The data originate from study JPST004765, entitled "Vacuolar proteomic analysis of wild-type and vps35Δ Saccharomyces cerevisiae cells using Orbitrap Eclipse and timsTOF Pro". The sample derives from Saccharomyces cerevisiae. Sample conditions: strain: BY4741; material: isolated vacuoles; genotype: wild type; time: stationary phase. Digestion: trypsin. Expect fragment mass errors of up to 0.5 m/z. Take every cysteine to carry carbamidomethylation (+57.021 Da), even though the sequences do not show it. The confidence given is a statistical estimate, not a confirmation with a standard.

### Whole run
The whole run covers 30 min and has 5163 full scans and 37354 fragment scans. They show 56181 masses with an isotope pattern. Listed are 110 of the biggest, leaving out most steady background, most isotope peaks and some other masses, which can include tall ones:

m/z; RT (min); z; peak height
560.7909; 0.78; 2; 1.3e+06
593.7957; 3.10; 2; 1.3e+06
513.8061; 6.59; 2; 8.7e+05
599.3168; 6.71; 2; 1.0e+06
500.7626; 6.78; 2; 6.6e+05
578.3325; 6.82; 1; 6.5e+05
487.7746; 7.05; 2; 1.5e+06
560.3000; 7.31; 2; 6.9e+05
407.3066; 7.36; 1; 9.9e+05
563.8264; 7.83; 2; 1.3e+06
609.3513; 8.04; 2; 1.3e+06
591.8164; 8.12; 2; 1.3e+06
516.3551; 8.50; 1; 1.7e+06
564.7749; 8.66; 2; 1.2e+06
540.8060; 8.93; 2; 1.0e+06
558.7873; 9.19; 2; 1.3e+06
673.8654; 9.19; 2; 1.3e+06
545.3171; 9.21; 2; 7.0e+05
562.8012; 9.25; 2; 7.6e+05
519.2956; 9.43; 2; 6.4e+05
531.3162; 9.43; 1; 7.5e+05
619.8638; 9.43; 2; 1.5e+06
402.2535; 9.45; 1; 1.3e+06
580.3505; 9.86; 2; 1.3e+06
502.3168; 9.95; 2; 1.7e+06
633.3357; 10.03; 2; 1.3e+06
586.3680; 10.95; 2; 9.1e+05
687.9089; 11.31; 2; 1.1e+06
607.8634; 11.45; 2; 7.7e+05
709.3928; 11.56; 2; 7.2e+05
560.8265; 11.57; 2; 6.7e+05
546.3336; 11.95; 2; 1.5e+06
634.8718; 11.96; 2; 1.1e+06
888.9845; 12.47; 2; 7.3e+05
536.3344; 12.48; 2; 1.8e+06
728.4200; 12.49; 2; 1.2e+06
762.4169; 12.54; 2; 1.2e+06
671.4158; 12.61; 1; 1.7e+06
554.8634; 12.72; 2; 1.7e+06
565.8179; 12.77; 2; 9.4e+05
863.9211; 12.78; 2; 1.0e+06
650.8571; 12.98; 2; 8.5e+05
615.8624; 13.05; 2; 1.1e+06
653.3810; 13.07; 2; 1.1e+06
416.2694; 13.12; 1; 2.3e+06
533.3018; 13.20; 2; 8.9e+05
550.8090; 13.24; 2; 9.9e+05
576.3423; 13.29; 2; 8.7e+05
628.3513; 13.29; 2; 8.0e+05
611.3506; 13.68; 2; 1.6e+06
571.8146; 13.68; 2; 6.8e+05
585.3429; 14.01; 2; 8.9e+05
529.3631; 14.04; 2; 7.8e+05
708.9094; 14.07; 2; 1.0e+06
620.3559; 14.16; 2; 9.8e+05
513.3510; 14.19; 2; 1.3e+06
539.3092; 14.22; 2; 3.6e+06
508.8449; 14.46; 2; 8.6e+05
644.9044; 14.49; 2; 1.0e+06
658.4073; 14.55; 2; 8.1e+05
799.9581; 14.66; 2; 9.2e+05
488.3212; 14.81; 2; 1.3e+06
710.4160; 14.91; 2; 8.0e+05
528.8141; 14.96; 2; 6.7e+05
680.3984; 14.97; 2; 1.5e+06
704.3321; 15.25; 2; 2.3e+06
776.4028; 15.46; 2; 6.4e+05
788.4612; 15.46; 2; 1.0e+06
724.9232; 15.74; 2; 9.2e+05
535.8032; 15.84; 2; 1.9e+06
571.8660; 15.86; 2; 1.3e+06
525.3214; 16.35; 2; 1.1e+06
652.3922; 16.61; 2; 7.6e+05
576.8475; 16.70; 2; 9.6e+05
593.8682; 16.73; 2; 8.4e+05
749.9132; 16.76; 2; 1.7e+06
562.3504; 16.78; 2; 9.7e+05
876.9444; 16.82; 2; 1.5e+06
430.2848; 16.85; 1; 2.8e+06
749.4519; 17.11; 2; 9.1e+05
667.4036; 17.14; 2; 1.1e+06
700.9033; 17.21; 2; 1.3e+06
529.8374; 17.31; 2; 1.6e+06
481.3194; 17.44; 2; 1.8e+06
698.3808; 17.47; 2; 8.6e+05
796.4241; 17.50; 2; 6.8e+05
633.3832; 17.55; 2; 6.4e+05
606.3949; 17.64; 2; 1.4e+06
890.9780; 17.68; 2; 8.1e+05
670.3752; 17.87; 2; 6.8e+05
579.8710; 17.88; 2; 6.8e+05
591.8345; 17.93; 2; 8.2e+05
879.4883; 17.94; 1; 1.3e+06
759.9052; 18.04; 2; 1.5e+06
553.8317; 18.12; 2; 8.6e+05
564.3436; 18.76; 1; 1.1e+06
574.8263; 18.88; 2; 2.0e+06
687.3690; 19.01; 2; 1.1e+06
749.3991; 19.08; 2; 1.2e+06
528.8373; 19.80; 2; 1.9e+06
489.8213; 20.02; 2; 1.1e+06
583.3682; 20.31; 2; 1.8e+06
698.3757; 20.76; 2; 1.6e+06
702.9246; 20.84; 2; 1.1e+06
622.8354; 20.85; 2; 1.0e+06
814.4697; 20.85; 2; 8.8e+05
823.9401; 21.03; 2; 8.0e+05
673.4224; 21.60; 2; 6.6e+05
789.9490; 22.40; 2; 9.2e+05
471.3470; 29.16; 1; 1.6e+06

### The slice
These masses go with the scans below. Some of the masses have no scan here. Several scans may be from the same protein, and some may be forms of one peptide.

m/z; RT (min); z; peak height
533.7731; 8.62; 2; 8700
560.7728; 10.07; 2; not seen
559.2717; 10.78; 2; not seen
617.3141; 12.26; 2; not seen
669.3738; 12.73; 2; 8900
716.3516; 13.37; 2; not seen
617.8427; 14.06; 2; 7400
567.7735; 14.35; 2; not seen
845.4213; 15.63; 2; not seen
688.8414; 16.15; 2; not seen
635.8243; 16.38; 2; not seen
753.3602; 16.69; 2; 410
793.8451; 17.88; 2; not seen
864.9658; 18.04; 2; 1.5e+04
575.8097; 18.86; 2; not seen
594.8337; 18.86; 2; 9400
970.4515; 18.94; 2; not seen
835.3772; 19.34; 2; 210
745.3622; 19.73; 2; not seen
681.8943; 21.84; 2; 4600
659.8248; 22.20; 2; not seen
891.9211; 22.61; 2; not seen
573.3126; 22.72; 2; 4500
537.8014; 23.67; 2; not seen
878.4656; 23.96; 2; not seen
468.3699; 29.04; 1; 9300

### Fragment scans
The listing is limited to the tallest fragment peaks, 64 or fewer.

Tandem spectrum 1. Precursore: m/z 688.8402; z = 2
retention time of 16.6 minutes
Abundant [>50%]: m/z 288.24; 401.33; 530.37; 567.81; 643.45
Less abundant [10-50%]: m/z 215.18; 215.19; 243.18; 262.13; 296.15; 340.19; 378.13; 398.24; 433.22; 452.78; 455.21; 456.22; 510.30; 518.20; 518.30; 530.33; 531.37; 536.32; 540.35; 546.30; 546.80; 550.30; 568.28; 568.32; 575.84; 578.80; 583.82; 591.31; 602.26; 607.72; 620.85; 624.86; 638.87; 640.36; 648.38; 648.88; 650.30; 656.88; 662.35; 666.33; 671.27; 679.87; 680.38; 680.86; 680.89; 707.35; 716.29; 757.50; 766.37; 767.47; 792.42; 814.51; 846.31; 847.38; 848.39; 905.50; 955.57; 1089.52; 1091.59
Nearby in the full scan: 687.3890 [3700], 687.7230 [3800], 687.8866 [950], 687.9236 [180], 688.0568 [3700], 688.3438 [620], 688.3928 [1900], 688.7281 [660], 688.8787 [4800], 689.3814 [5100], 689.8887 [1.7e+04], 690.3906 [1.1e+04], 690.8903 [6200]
Fragment ions: 288.24 y2 +IR; 401.33 y3 +I; 530.37 y4 +E; 643.45 y5 +I; 757.50 y6 +N; 452.78 y7++ +M[Oxidation]; 510.30 y8++ +D; 567.81 y9++ +D; 243.18 b2 +EL; 847.38 b7; 1089.52 b9 +EI; 340.19 b3-H2O; 455.21 b4-H2O; 602.26 b5-H2O; 716.29 b6-H2O; 215.18 a2; 679.87 precursor-H2O++
Matches:
#1 ELDDM[Oxidation]NIEIIR, 99%
Source protein: V-type proton ATPase subunit d (VMA6, P32366)

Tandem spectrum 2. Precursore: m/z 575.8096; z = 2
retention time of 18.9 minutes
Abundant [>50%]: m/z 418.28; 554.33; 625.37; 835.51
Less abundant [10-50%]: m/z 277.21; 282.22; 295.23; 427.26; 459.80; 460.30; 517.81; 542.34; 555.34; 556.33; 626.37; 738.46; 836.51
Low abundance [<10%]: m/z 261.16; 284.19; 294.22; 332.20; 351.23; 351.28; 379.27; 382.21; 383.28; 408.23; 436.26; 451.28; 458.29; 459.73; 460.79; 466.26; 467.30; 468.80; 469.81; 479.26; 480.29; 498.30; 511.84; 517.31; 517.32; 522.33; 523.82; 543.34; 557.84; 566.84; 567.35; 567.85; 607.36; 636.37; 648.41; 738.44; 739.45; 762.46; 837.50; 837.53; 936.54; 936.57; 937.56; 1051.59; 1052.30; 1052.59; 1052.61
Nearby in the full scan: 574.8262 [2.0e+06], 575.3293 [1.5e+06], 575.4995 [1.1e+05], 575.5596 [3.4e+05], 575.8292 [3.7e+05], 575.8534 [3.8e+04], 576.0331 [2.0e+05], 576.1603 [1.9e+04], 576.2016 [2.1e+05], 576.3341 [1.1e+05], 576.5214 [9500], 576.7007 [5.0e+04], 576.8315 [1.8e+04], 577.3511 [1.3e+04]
Fragment ions: 294.22 y2 +FK; 554.33 y4 +PY; 625.37 y5 +A; 738.46 y6 +L; 835.51 y7 +P; 418.28 y7++; 936.57 y8 +T; 468.80 y8++; 1051.59 y9 +D; 277.21 y2-NH3; 607.36 y5-H2O; 459.80 y8-H2O++; 517.32 y9-H2O++; 498.30 a5; 566.84 precursor-H2O++; 555.34 y4 M+1; 626.37 y5 M+1; 739.45 y6 M+1; 836.51 y7 M+1; 937.56 y8 M+1
Matches:
#1 VDTPLAPYFK, 99%
Source protein: V-type proton ATPase subunit d (VMA6, P32366)

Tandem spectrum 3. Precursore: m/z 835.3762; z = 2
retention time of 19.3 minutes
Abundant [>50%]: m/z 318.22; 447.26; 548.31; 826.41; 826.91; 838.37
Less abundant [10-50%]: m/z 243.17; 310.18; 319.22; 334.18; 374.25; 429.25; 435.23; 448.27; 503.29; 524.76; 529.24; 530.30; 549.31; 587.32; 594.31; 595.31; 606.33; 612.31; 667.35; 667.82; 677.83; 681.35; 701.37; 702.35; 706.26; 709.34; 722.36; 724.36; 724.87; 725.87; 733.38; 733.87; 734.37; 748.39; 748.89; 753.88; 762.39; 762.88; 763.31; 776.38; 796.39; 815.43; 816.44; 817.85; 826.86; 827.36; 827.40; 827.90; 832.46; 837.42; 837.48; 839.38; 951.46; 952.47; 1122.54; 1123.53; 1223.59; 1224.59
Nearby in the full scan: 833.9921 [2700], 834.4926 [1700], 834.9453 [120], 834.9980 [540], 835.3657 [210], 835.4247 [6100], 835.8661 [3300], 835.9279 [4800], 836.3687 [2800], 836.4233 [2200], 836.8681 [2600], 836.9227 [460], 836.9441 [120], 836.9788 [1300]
Fragment ions: 310.18 y2 +YQ; 594.31 y4 +HF; 709.34 y5 +D; 838.37 y6 +E; 951.46 y7 +L; 1122.54 y9 +GN; 1223.59 y10 +T; 612.31 y10++; 733.38 y12++ +LE; 318.22 b3 +GFL; 447.26 b4 +E; 548.31 b5 +T; 832.46 b8 +GNL; 429.25 b4-H2O; 587.32 b6-H2O; 701.37 b7-H2O; 702.35 b7-NH3; 815.43 b8-NH3; 826.41 precursor-H2O++; 448.27 b4 M+1; 549.31 b5 M+1; 839.38 y6 M+1; 1224.59 y10 M+1
Matches:
#1 GFLETGNLEDHFYQ, 99%
Source protein: V-type proton ATPase subunit d (VMA6, P32366)

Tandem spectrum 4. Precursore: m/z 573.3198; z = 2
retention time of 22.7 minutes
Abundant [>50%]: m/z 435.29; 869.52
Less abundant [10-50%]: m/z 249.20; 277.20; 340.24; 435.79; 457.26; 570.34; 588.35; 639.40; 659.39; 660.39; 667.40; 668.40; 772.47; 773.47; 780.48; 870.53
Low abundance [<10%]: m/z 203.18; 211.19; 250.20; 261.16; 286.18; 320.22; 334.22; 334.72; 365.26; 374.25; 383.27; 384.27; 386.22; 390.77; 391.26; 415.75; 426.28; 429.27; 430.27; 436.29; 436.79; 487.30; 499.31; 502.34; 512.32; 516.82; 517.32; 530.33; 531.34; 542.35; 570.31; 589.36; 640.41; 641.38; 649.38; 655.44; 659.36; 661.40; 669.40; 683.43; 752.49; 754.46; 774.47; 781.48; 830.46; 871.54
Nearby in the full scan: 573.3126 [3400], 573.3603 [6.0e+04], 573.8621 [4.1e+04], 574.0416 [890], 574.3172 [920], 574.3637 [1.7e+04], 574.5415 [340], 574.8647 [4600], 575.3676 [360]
Fragment ions: 203.18 y2 +LA; 340.24 y3 +H; 588.35 y5 +TF; 659.39 y6 +A; 772.47 y7 +L; 869.52 y8 +P; 435.29 y8++; 516.82 y9++ +Y; 277.20 b2 +LY; 374.25 b3 +P; 570.34 y5-H2O; 754.46 y7-H2O; 249.20 a2; 530.33 a5; 487.30 y4 or b4; 589.36 y5 M+1; 660.39 y6 M+1; 773.47 y7 M+1; 870.53 y8 M+1
Matches:
#1 LYPLATFHLA, 99%
Source protein: V-type proton ATPase subunit d (VMA6, P32366)

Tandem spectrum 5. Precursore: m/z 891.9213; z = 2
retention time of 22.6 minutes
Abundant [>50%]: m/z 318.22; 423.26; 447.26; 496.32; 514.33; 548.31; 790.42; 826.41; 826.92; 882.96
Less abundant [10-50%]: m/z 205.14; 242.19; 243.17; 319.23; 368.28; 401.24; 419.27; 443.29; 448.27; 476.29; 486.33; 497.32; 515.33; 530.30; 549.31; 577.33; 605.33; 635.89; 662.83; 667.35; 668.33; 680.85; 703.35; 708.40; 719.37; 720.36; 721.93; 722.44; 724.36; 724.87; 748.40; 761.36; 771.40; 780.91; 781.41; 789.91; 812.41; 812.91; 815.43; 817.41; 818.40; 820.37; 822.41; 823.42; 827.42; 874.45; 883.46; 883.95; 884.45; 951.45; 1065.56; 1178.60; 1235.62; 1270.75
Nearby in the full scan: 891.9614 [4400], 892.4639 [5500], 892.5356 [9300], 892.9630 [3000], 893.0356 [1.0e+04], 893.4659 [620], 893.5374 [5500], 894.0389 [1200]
Compared with scan 3, the neutral mass is about 113.09 Da heavier. Shared peaks include scan 3's b3, b4 and b5. Moved by the same mass, divided by the ion's charge: that scan's y2 to 423.26 (y3 here), y5 to 822.41 (y6 here), y6 to 951.45 (y7 here), y9 to 1235.62 (y10 here), y12++ to 789.91 (y13++ here).
Fragment ions: 423.26 y3 +YQL; 822.41 y6 +DHF; 951.45 y7 +E; 476.29 y7++; 1178.60 y9 +NL; 1235.62 y10 +G; 789.91 y13++ +LET; 205.14 b2 +GF; 318.22 b3 +L; 447.26 b4 +E; 548.31 b5 +T; 605.33 b6 +G; 719.37 b7 +N; 680.85 b12++; 826.41 b14++ +YQ; 242.19 y2-H2O; 530.30 b5-H2O; 815.43 b8-NH3; 419.27 a4; 577.33 a6; 882.96 precursor-H2O++; 448.27 b4 M+1; 549.31 b5 M+1
Matches:
#1 GFLETGNLEDHFYQL, 99%
Source protein: V-type proton ATPase subunit d (VMA6, P32366)

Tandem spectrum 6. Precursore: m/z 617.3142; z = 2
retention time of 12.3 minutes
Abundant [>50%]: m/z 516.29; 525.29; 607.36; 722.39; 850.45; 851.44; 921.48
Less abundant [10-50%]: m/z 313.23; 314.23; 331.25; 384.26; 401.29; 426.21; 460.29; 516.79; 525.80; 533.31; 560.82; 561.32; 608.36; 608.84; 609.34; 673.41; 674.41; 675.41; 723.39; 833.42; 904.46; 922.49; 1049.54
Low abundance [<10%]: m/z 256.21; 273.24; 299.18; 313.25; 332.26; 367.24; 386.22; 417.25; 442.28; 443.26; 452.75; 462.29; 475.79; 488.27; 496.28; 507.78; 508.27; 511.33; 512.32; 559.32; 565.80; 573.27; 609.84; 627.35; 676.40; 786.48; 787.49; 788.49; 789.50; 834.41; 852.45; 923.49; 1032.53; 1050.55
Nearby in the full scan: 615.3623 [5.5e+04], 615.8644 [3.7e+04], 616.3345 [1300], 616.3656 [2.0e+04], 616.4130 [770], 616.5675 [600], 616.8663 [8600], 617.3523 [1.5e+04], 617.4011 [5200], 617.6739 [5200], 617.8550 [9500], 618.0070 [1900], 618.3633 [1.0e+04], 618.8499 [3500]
Fragment ions: 331.25 y3 +GVR; 460.29 y4 +E; 607.36 y5 +F; 722.39 y6 +D; 850.45 y7 +Q; 426.21 y7++; 921.48 y8 +A; 1049.54 y9 +Q; 525.29 y9++; 560.82 y10++ +A; 313.23 b3 +LAQ; 384.26 b4 +A; 512.32 b5 +Q; 627.35 b6 +D; 256.21 y2-H2O; 442.28 y4-H2O; 833.42 y7-NH3; 904.46 y8-NH3; 1032.53 y9-NH3; 367.24 b4-NH3; 723.39 y6 M+1; 834.41 y7-NH3 M+1; 851.44 y7 M+1; 922.49 y8 M+1; 1050.55 y9 M+1
Matches:
#1 LAQAQDFEGVR, 99%
Source protein: V-type proton ATPase subunit d (VMA6, P32366)

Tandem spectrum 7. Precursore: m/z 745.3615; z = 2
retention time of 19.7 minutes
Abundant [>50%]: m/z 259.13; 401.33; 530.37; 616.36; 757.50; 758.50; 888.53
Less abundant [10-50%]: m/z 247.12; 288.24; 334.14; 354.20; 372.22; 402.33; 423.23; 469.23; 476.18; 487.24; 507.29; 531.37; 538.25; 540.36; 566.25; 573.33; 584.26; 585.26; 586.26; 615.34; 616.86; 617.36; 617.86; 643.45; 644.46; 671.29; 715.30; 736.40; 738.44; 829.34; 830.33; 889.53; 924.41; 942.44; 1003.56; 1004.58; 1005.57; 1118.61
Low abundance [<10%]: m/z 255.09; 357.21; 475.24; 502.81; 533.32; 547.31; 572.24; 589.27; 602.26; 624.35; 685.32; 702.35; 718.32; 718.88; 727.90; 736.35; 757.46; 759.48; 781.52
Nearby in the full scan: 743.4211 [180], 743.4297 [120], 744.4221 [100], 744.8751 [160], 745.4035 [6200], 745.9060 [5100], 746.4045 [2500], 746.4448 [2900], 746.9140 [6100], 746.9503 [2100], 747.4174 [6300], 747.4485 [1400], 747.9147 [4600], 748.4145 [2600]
Compared with scan 1, this peptide measures about 113.04 Da heavier. Recurring here: that scan's y2, y3, y4, y5 and y6.
Fragment ions: 288.24 y2 +IR; 401.33 y3 +I; 530.37 y4 +E; 643.45 y5 +I; 757.50 y6 +N; 888.53 y7 +M; 1003.56 y8 +D; 1118.61 y9 +D; 616.36 y10++ +L; 259.13 b2 +EE; 372.22 b3 +L; 487.24 b4 +D; 602.26 b5 +D; 354.20 b3-H2O; 469.23 b4-H2O; 584.26 b5-H2O; 715.30 b6-H2O; 829.34 b7-H2O; 830.33 b7-NH3; 942.44 b8-H2O; 736.40 precursor-H2O++; 402.33 y3 M+1; 531.37 y4 M+1; 644.46 y5 M+1; 889.53 y7 M+1; 1004.58 y8 M+1
Matches:
#1 EELDDMNIEIIR, 99%
Source protein: V-type proton ATPase subunit d (VMA6, P32366)

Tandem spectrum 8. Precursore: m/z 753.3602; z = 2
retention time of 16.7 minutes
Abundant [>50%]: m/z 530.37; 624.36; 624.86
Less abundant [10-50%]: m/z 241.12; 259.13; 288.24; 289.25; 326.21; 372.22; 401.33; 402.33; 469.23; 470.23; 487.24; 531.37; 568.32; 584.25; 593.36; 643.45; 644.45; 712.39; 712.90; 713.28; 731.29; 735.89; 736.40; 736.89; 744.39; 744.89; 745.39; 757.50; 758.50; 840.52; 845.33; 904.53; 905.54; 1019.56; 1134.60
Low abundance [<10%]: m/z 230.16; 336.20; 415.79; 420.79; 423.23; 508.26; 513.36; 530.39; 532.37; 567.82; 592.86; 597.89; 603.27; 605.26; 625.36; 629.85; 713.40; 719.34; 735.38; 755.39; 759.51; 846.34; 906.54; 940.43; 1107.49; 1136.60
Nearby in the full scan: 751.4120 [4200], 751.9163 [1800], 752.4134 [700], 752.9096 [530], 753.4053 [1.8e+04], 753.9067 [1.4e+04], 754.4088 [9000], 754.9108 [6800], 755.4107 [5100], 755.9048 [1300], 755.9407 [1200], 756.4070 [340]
Against scan 7, this peptide measures about 16.00 Da heavier. Shared peaks include that scan's b2, b3, b4, y2, y3, y4, y5 and y6. Shifted by that mass, divided by the ion's charge: scan 7's y7 to 904.53, y8 to 1019.56, y9 to 1134.60, y10++ to 624.36.
Fragment ions: 288.24 y2 +IR; 401.33 y3 +I; 530.37 y4 +E; 643.45 y5 +I; 757.50 y6 +N; 904.53 y7 +M[Oxidation]; 1019.56 y8 +D; 1134.60 y9 +D; 567.82 y9++; 624.36 y10++ +L; 259.13 b2 +EE; 372.22 b3 +L; 487.24 b4 +D; 513.36 y4-NH3; 241.12 b2-H2O; 469.23 b4-H2O; 584.25 b5-H2O; 731.29 b6-H2O; 845.33 b7-H2O; 744.39 precursor-H2O++; 758.50 y6 M+1
Matches:
#1 EELDDM[Oxidation]NIEIIR, 99%
Source protein: V-type proton ATPase subunit d (VMA6, P32366)

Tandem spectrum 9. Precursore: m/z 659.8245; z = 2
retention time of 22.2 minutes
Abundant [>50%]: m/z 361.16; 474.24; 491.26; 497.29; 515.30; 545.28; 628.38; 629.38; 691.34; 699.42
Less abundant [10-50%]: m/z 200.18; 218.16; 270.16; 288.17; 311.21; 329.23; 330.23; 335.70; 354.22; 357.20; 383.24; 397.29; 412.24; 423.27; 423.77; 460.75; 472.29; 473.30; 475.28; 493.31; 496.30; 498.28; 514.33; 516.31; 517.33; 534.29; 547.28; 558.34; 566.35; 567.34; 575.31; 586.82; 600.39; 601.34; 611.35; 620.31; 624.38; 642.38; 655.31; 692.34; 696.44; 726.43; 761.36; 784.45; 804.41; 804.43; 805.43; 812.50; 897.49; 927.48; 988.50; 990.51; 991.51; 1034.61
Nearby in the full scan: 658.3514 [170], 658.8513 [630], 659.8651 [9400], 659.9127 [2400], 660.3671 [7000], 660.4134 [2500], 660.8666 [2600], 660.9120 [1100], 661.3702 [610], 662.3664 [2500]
Fragment ions: 218.16 y2 +AQ; 491.26 y4 +CI; 620.31 y5 +E; 691.34 y6 +A; 804.41 y7 +I; 990.51 y8 +W; 329.23 b3 +NIT; 515.30 b4 +W; 628.38 b5 +I; 699.42 b6 +A; 988.50 b8 +EC; 473.30 y4-H2O; 474.24 y4-NH3; 311.21 b3-H2O; 497.29 b4-H2O; 611.35 b5-NH3; 600.39 a5; 200.18 a2 or y2-H2O; 475.28 y4-NH3 M+1; 516.31 b4 M+1; 991.51 y8 M+1
Matches:
#1 NITWIAECIAQ, 99%
Source protein: V-type proton ATPase subunit d (VMA6, P32366)

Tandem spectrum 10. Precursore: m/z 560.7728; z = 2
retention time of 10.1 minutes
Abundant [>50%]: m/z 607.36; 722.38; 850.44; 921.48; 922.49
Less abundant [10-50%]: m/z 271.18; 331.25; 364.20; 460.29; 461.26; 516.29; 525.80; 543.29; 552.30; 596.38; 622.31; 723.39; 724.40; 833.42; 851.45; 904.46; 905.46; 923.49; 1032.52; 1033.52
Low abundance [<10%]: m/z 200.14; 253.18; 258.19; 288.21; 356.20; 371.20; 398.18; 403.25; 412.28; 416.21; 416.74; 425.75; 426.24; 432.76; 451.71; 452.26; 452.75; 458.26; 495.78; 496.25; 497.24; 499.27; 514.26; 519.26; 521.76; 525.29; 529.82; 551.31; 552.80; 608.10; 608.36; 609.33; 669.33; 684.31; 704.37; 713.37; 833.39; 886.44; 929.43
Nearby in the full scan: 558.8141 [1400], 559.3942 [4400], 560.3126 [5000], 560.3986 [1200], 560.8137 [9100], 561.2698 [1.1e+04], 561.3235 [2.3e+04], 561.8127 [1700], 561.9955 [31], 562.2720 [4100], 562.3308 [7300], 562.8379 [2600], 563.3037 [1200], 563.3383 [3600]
Compared with scan 6, this peptide measures about 113.08 Da lighter. Recurring here: scan 6's y3, y4, y5, y6, y7, y7++, y8 and y9++. Shifted by that mass: that scan's b3 to 200.14 (b2 here), b4 to 271.18 (b3 here), b6 to 514.26 (b5 here).
Fragment ions: 331.25 y3 +GVR; 460.29 y4 +E; 607.36 y5 +F; 722.38 y6 +D; 850.44 y7 +Q; 425.75 y7++; 921.48 y8 +A; 525.29 y9++ +Q; 200.14 b2 +AQ; 271.18 b3 +A; 514.26 b5 +QD; 704.37 y6-H2O; 833.42 y7-NH3; 416.74 y7-H2O++; 904.46 y8-NH3; 1032.52 y9-NH3; 516.29 y9-H2O++; 253.18 b3-H2O; 496.25 b5-H2O; 497.24 b5-NH3; 929.43 b9-NH3; 371.20 a4; 723.39 y6 M+1; 851.45 y7 M+1; 905.46 y8-NH3 M+1; 922.49 y8 M+1; 1033.52 y9-NH3 M+1
Matches:
#1 AQAQDFEGVR, 99%
Source protein: V-type proton ATPase subunit d (VMA6, P32366)

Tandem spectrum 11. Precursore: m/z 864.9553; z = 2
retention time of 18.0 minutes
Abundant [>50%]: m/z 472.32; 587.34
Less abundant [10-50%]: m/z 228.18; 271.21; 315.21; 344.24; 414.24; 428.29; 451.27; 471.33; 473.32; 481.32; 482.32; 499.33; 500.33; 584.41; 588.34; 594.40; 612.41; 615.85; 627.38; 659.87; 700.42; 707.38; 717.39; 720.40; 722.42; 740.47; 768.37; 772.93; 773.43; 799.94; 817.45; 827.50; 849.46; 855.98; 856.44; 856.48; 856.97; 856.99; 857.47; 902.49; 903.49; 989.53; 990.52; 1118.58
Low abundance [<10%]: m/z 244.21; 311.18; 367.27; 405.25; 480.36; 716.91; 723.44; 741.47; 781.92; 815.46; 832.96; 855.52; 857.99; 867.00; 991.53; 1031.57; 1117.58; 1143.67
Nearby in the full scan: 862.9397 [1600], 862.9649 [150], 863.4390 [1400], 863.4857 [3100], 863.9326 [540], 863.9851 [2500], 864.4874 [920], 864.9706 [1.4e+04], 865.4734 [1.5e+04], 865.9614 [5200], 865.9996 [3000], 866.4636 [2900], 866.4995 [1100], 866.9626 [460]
Fragment ions: 472.32 y4; 587.34 y5 +D; 700.42 y6 +I; 815.46 y7 +D; 902.49 y8 +S; 989.53 y9 +S; 1117.58 y10 +Q; 615.85 y11++ +L; 772.93 y14++ +LNS; 499.33 b5; 612.41 b6 +L; 740.47 b7 +Q; 827.50 b8 +S; 481.32 b5-H2O; 594.40 b6-H2O; 722.42 b7-H2O; 471.33 a5; 584.41 a6; 855.98 precursor-H2O++; 588.34 y5 M+1; 741.47 b7 M+1
Matches:
#1 IALNSLQSSDIDPDLK, 99%
Source protein: V-type proton ATPase subunit d (VMA6, P32366)

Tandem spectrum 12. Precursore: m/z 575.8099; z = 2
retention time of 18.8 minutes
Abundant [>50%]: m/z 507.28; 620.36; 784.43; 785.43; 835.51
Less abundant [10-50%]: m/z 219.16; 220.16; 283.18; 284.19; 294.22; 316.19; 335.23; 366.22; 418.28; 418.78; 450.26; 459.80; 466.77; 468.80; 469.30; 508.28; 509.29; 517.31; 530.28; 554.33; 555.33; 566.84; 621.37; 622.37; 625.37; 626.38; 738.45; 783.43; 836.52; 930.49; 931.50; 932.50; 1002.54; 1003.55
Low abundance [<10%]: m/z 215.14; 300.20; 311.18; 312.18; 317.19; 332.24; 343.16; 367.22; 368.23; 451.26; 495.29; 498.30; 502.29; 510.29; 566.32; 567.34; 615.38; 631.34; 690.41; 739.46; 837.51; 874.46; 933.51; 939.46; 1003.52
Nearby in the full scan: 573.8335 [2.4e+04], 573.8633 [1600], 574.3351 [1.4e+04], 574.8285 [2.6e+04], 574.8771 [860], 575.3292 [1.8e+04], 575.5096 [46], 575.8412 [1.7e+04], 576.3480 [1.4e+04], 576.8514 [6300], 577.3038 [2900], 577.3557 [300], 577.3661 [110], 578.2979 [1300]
The same precursor as scan 2 and at about the same time. Recurring here: scan 2's y2, y4, y5, y6, y7, y7++ and y8++.
Fragment ions: 294.22 y2 +FK; 554.33 y4 +PY; 625.37 y5 +A; 738.45 y6 +L; 835.51 y7 +P; 418.28 y7++; 468.80 y8++ +T; 215.14 b2 +VD; 316.19 b3 +T; 498.30 a5; 566.84 precursor-H2O++; 555.33 y4 M+1; 626.38 y5 M+1; 836.52 y7 M+1
Matches:
#1 VDTPLAPYFK, 99%
Source protein: V-type proton ATPase subunit d (VMA6, P32366)

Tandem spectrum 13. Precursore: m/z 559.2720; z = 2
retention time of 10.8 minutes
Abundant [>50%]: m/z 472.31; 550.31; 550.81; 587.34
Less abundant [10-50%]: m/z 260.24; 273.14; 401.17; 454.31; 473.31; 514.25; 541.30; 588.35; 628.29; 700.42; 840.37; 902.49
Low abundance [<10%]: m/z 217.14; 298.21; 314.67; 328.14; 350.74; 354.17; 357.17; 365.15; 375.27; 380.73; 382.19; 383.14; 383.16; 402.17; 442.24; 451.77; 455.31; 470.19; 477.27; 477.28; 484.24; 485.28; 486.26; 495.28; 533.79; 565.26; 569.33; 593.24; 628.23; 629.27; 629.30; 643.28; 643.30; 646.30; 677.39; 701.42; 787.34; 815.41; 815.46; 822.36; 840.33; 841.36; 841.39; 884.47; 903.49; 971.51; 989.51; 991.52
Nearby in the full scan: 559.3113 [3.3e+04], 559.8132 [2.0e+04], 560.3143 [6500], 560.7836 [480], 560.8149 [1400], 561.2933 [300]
Relative to scan 11, this peptide measures about 611.37 Da lighter. Shared peaks include scan 11's y4, y5, y6, y7, y8 and y9.
Fragment ions: 260.24 y2 +LK; 375.27 y3 +D; 472.31 y4 +P; 587.34 y5 +D; 700.42 y6 +I; 350.74 y6++; 815.46 y7 +D; 902.49 y8 +S; 451.77 y8++; 989.51 y9 +S; 495.28 y9++; 646.30 b6; 357.17 y3-H2O; 454.31 y4-H2O; 569.33 y5-H2O; 884.47 y8-H2O; 401.17 b4-NH3; 514.25 b5-NH3; 628.29 b6-H2O; 840.37 b8-H2O; 550.31 precursor-H2O++; 402.17 b4-NH3 M+1; 473.31 y4 M+1; 701.42 y6 M+1; 903.49 y8 M+1
Matches:
#1 QSSDIDPDLK, 99%
Source protein: V-type proton ATPase subunit d (VMA6, P32366)

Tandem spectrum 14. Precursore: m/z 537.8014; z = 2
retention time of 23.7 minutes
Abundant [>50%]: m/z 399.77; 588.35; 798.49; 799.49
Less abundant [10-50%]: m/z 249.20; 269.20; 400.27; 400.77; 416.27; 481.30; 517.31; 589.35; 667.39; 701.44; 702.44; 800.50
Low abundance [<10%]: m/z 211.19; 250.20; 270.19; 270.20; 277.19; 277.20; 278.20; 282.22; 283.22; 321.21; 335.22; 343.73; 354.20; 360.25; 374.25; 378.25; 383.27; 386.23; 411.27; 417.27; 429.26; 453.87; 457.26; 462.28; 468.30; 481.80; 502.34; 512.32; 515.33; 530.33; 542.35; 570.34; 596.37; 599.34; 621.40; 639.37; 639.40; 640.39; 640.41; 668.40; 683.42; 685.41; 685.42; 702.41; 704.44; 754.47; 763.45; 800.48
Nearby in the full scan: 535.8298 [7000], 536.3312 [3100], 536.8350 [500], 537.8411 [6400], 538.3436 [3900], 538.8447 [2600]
Compared with scan 4, the neutral mass is about 71.04 Da lighter. The peaks in common include that scan's b2 and b3. Moved by the same mass: scan 4's y3 to 269.20 (y2 here), y5 to 517.31 (y4 here), y6 to 588.35 (y5 here), y7 to 701.44 (y6 here), y8 to 798.49 (y7 here).
Fragment ions: 269.20 y2 +HL; 416.27 y3 +F; 517.31 y4 +T; 588.35 y5 +A; 701.44 y6 +L; 798.49 y7 +P; 399.77 y7++; 481.30 y8++ +Y; 277.20 b2 +LY; 374.25 b3 +P; 570.34 y5-H2O; 683.42 y6-H2O; 249.20 a2; 530.33 a5; 589.35 y5 M+1; 702.41 y6 M+1; 799.49 y7 M+1
Matches:
#1 LYPLATFHL, 99%
Source protein: V-type proton ATPase subunit d (VMA6, P32366)

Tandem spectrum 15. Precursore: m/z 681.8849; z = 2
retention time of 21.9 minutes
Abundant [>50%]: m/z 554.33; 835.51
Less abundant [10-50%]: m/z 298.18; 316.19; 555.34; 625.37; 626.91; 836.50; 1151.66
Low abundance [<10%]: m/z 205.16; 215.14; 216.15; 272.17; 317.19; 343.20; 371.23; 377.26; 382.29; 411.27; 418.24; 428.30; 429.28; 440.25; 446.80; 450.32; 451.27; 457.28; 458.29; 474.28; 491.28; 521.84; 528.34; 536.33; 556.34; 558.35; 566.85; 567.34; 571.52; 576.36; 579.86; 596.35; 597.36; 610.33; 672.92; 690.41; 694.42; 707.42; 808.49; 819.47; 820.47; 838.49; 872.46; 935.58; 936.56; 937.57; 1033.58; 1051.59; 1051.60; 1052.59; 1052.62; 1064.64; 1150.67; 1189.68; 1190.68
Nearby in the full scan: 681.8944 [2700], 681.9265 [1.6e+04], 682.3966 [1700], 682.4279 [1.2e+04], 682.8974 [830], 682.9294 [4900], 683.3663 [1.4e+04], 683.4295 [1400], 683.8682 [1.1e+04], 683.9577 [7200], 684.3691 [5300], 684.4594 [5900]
Compared with scan 12, this peptide measures about 212.15 Da heavier. Recurring here: that scan's y4, y7 and y7++. Moved by the same mass: that scan's b3 to 528.34 (b5 here).
Fragment ions: 457.28 y3 +YFK; 554.33 y4 +P; 835.51 y7 +PLA; 418.24 y7++; 936.56 y8 +T; 1150.67 y10 +VD; 528.34 b5; 440.25 y3-NH3; 536.33 y4-H2O; 1033.58 y9-H2O; 625.37 y5 or b6; 672.92 precursor-H2O++; 555.34 y4 M+1; 836.50 y7 M+1; 937.57 y8 M+1
Matches:
#1 VLVDTPLAPYFK, 99%
Source protein: V-type proton ATPase subunit d (VMA6, P32366)

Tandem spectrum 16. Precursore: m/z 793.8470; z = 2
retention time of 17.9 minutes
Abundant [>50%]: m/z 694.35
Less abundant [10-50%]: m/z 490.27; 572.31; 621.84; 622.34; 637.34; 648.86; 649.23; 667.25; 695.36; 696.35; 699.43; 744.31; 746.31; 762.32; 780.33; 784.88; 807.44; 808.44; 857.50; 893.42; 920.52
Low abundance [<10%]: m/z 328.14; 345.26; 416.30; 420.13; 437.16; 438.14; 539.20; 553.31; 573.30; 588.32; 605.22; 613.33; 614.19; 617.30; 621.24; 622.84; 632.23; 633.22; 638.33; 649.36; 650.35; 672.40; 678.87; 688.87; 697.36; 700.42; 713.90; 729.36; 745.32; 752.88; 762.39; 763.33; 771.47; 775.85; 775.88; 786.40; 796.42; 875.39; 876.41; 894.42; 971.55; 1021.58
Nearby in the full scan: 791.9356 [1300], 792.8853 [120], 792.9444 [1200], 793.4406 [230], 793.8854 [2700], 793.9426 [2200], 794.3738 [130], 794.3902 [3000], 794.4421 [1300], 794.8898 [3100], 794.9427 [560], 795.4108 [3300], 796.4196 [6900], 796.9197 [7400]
Fragment ions: 490.27 y4; 637.34 y5 +F; 694.35 y6 +G; 807.44 y7 +L; 920.52 y8 +L; 1021.58 y9 +T; 729.36 y12++ +CM[Oxidation]Q[Deamidated]; 437.16 b3 +ECM[Oxidation]; 667.25 b5 +Q[Deamidated]T; 780.33 b6 +L; 893.42 b7 +L; 649.23 b5-H2O; 762.32 b6-H2O; 875.39 b7-H2O; 784.88 precursor-H2O++; 638.33 y5 M+1; 695.36 y6 M+1; 808.44 y7 M+1; 894.42 b7 M+1
Matches:
#1 ECM[Oxidation]Q[Deamidated]TLLGFEADR, 95%
Source protein: V-type proton ATPase subunit d (VMA6, P32366)

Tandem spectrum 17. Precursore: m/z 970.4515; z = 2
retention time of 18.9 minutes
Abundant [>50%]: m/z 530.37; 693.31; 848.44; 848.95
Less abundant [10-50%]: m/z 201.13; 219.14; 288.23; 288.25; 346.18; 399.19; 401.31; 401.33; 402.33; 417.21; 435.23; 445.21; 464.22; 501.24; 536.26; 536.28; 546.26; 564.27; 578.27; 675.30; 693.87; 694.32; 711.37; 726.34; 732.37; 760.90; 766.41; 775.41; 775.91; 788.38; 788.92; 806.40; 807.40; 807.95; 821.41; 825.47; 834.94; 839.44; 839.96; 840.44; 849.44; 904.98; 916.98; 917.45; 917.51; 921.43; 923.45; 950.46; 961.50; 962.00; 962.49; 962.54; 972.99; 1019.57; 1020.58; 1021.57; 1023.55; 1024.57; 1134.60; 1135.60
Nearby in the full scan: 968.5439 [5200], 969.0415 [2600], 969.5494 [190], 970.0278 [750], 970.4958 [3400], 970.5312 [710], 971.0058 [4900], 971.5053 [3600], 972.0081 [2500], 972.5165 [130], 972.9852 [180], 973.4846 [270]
Against scan 8, this peptide measures about 434.18 Da heavier. Shared peaks include that scan's y2, y3, y4, y8 and y9. Shifted by that mass: that scan's b2 to 693.31 (b6 here), b3 to 806.40 (b7 here), b4 to 921.43 (b8 here).
Fragment ions: 288.25 y2 +IR; 401.33 y3 +I; 530.37 y4 +E; 1019.57 y8; 1134.60 y9 +D; 788.92 y13++; 839.44 y14++ +T; 435.23 b4; 564.27 b5 +E; 693.31 b6 +E; 806.40 b7 +L; 921.43 b8 +D; 346.18 b3-H2O; 417.21 b4-H2O; 546.26 b5-H2O; 675.30 b6-H2O; 788.38 b7-H2O; 536.26 a5; 961.50 precursor-H2O++; 1020.58 y8 M+1
Matches:
#1 FDTAEELDDM[Oxidation]NIEIIR, 99%
Source protein: V-type proton ATPase subunit d (VMA6, P32366)

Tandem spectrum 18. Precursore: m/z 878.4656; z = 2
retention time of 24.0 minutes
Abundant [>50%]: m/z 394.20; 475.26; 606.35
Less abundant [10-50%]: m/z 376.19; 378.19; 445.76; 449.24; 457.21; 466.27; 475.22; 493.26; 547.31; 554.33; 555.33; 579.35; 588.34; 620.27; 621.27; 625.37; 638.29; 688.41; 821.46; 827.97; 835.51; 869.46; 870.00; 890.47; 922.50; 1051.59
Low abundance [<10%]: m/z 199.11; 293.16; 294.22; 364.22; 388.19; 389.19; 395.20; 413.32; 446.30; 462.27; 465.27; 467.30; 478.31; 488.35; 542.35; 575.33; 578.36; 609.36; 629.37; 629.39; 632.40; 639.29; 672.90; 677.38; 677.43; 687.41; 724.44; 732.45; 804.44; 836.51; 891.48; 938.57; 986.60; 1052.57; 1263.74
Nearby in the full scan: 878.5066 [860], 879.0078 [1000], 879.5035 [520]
Compared with scan 15, this peptide measures about 393.16 Da heavier. Recurring here: that scan's y3, y4 and y7.
Fragment ions: 294.22 y2 +FK; 457.21 y3 +Y; 554.33 y4 +P; 625.37 y5 +A; 835.51 y7 +PL; 1051.59 y9 +DT; 1263.74 y11 +LV; 632.40 y11++; 732.45 y13++ +TV; 293.16 b2 +YE; 394.20 b3 +T; 493.26 b4 +V; 606.35 b5 +L; 376.19 b3-H2O; 475.26 b4-H2O; 588.34 b5-H2O; 687.41 b6-H2O; 465.27 a4; 578.36 a5; 677.38 a6; 869.46 precursor-H2O++; 395.20 b3 M+1; 555.33 y4 M+1; 836.51 y7 M+1; 1052.57 y9 M+1
Matches:
#1 YETVLVDTPLAPYFK, 99%
Source protein: V-type proton ATPase subunit d (VMA6, P32366)

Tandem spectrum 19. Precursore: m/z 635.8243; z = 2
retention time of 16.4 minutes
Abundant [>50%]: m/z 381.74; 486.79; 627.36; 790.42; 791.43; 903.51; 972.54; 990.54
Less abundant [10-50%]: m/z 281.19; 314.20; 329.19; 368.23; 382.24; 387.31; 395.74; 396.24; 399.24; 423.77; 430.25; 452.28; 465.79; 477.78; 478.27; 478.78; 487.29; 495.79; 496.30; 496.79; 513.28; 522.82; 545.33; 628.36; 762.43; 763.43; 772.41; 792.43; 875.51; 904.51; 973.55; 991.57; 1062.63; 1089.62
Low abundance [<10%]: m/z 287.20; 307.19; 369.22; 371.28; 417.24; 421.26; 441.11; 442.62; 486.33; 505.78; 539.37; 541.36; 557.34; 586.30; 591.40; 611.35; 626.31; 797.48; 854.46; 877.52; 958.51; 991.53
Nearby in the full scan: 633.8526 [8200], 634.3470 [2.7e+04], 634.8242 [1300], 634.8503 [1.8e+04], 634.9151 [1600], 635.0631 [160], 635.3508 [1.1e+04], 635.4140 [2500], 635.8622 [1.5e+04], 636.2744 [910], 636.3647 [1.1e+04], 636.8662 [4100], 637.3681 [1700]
Fragment ions: 281.19 y2 +VY; 368.23 y3 +S; 399.24 b3 +ERI; 513.28 b4 +N; 790.42 b6 +NY; 395.74 b6++; 903.51 b7 +I; 990.54 b8 +S; 1089.62 b9 +V; 626.31 y5-H2O; 854.46 y7-H2O; 382.24 b3-NH3; 496.30 b4-NH3; 772.41 b6-H2O; 972.54 b8-H2O; 371.28 a3; 762.43 a6; 875.51 a7; 904.51 b7 M+1; 991.53 b8 M+1
Matches:
#1 ERINNYISVY, 99%
Source protein: V-type proton ATPase subunit d (VMA6, P32366)

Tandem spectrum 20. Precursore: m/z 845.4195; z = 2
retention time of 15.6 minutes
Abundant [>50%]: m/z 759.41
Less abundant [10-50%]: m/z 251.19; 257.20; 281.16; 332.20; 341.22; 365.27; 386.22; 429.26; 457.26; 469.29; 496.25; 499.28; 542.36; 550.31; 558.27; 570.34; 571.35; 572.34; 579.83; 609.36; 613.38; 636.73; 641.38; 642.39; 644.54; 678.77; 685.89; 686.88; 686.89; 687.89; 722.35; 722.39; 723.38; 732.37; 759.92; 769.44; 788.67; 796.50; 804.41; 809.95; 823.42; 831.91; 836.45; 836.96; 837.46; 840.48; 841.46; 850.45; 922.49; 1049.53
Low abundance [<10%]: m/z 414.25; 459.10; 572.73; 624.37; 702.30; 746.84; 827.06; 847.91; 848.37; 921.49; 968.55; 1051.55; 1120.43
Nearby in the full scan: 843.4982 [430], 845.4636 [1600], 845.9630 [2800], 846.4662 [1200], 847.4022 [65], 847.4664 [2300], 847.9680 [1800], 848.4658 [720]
Against scan 6, the neutral mass is about 456.21 Da heavier. Shared peaks include that scan's y6, y7, y8 and y9. Moved by the same mass: that scan's b3 to 769.44 (b7 here), b4 to 840.48 (b8 here), b5 to 968.55 (b9 here).
Fragment ions: 722.39 y6; 850.45 y7 +Q; 921.49 y8 +A; 1049.53 y9 +Q; 1120.43 y10 +A; 685.89 y12++ +HL; 759.41 y13++ +F; 809.95 y14++ +T; 457.26 b4; 570.34 b5 +L; 641.38 b6 +A; 769.44 b7 +Q; 840.48 b8 +A; 968.55 b9 +Q; 257.20 y2-NH3; 823.42 b8-NH3; 429.26 a4; 542.36 a5; 613.38 a6; 836.45 precursor-H2O++; 723.38 y6 M+1
Matches:
#1 ATFHLAQAQDFEGVR, 99%
Source protein: V-type proton ATPase subunit d (VMA6, P32366)

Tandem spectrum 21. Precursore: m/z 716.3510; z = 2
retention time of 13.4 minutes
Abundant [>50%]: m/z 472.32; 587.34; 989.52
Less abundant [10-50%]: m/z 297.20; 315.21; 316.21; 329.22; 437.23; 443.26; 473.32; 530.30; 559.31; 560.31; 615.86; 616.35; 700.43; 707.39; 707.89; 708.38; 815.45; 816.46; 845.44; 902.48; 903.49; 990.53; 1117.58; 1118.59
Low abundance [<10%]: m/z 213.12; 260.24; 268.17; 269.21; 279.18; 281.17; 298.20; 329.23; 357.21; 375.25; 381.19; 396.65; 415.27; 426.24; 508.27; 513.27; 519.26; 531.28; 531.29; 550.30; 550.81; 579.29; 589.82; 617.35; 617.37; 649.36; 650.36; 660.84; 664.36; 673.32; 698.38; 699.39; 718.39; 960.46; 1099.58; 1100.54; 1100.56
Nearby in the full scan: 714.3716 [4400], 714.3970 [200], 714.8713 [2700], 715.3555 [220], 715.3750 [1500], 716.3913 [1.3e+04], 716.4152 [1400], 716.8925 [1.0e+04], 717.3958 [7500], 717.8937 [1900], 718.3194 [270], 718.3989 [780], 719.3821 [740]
Relative to scan 11, the neutral mass is about 297.21 Da lighter. The peaks in common include that scan's y4, y5, y6, y7, y8, y9, y10 and y11++. Moved by the same mass: that scan's b6 to 315.21 (b3 here), b7 to 443.26 (b4 here), b8 to 530.30 (b5 here).
Fragment ions: 260.24 y2 +LK; 375.25 y3 +D; 472.32 y4 +P; 587.34 y5 +D; 700.43 y6 +I; 815.45 y7 +D; 902.48 y8 +S; 989.52 y9 +S; 1117.58 y10 +Q; 559.31 y10++; 615.86 y11++ +L; 315.21 b3 +NSL; 443.26 b4 +Q; 530.30 b5 +S; 617.37 b6 +S; 845.44 b8 +DI; 960.46 b9 +D; 357.21 y3-H2O; 1099.58 y10-H2O; 1100.54 y10-NH3; 550.30 y10-H2O++; 650.36 y12-H2O++; 297.20 b3-H2O; 426.24 b4-NH3; 513.27 b5-NH3; 415.27 a4; 707.39 precursor-H2O++; 473.32 y4 M+1; 531.28 b5 M+1; 903.49 y8 M+1; 1118.59 y10 M+1
Matches:
#1 NSLQSSDIDPDLK, 99%
Source protein: V-type proton ATPase subunit d (VMA6, P32366)

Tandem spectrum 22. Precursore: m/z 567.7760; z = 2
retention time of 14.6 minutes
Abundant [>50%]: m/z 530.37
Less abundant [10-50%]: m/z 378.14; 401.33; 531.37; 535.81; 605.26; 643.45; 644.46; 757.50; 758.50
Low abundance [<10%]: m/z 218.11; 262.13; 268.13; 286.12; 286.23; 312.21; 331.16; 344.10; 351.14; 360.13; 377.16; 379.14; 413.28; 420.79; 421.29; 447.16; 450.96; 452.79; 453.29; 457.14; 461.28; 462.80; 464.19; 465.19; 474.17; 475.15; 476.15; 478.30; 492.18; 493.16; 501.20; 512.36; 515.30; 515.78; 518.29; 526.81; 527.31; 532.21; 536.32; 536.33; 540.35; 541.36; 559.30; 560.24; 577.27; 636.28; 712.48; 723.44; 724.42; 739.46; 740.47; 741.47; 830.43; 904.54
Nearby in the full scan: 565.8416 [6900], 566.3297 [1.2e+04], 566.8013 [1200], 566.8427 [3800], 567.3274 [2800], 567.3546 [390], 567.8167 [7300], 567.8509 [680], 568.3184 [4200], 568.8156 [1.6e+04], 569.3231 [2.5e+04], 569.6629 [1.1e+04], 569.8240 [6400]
Compared with scan 1, the neutral mass is about 242.13 Da lighter. Recurring here: that scan's y3, y4, y5 and y6. Shifted by that mass: that scan's b7 to 605.26 (b5 here).
Fragment ions: 401.33 y3 +IIR; 530.37 y4 +E; 643.45 y5 +I; 757.50 y6 +N; 904.54 y7 +M[Oxidation]; 378.14 b3 +DDM[Oxidation]; 492.18 b4 +N; 605.26 b5 +I; 512.36 y4-H2O; 739.46 y6-H2O; 740.47 y6-NH3; 360.13 b3-H2O; 474.17 b4-H2O; 475.15 b4-NH3; 830.43 b7-NH3; 464.19 a4; 577.27 a5; 379.14 b3 M+1; 531.37 y4 M+1; 644.46 y5 M+1; 758.50 y6 M+1
Matches:
#1 DDM[Oxidation]NIEIIR, 99%
Source protein: V-type proton ATPase subunit d (VMA6, P32366)

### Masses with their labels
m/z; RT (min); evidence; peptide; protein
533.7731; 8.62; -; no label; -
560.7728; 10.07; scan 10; AQAQDFEGVR; VMA6
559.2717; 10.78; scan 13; QSSDIDPDLK; VMA6
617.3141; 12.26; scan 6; LAQAQDFEGVR; VMA6
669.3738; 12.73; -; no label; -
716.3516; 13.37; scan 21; NSLQSSDIDPDLK; VMA6
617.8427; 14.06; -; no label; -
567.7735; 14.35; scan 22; DDM[Oxidation]NIEIIR; VMA6
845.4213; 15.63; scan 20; ATFHLAQAQDFEGVR; VMA6
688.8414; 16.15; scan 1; ELDDM[Oxidation]NIEIIR; VMA6
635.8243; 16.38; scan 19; ERINNYISVY; VMA6
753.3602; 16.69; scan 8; EELDDM[Oxidation]NIEIIR; VMA6
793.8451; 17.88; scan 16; ECM[Oxidation]Q[Deamidated]TLLGFEADR; VMA6
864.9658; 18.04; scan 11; IALNSLQSSDIDPDLK; VMA6
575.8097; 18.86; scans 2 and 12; VDTPLAPYFK; VMA6
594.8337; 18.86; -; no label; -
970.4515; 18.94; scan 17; FDTAEELDDM[Oxidation]NIEIIR; VMA6
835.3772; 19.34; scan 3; GFLETGNLEDHFYQ; VMA6
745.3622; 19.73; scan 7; EELDDMNIEIIR; VMA6
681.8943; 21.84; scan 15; VLVDTPLAPYFK; VMA6
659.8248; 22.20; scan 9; NITWIAECIAQ; VMA6
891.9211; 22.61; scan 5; GFLETGNLEDHFYQL; VMA6
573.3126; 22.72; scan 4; LYPLATFHLA; VMA6
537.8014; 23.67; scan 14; LYPLATFHL; VMA6
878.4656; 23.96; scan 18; YETVLVDTPLAPYFK; VMA6
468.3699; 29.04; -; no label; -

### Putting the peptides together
- Scans 1, 2, 3, 4, 5, 6, 7, 8, 9, 10, 11, 12, 13, 14, 15, 16, 17, 18, 19, 20, 21 and 22: 20 peptides of V-type proton ATPase subunit d (VMA6, P32366). These scans cover residues 149-163, 166-181, 206-218, 223-238, 248-266, 277-291, 322-332 and 336-345 of its 345 residues.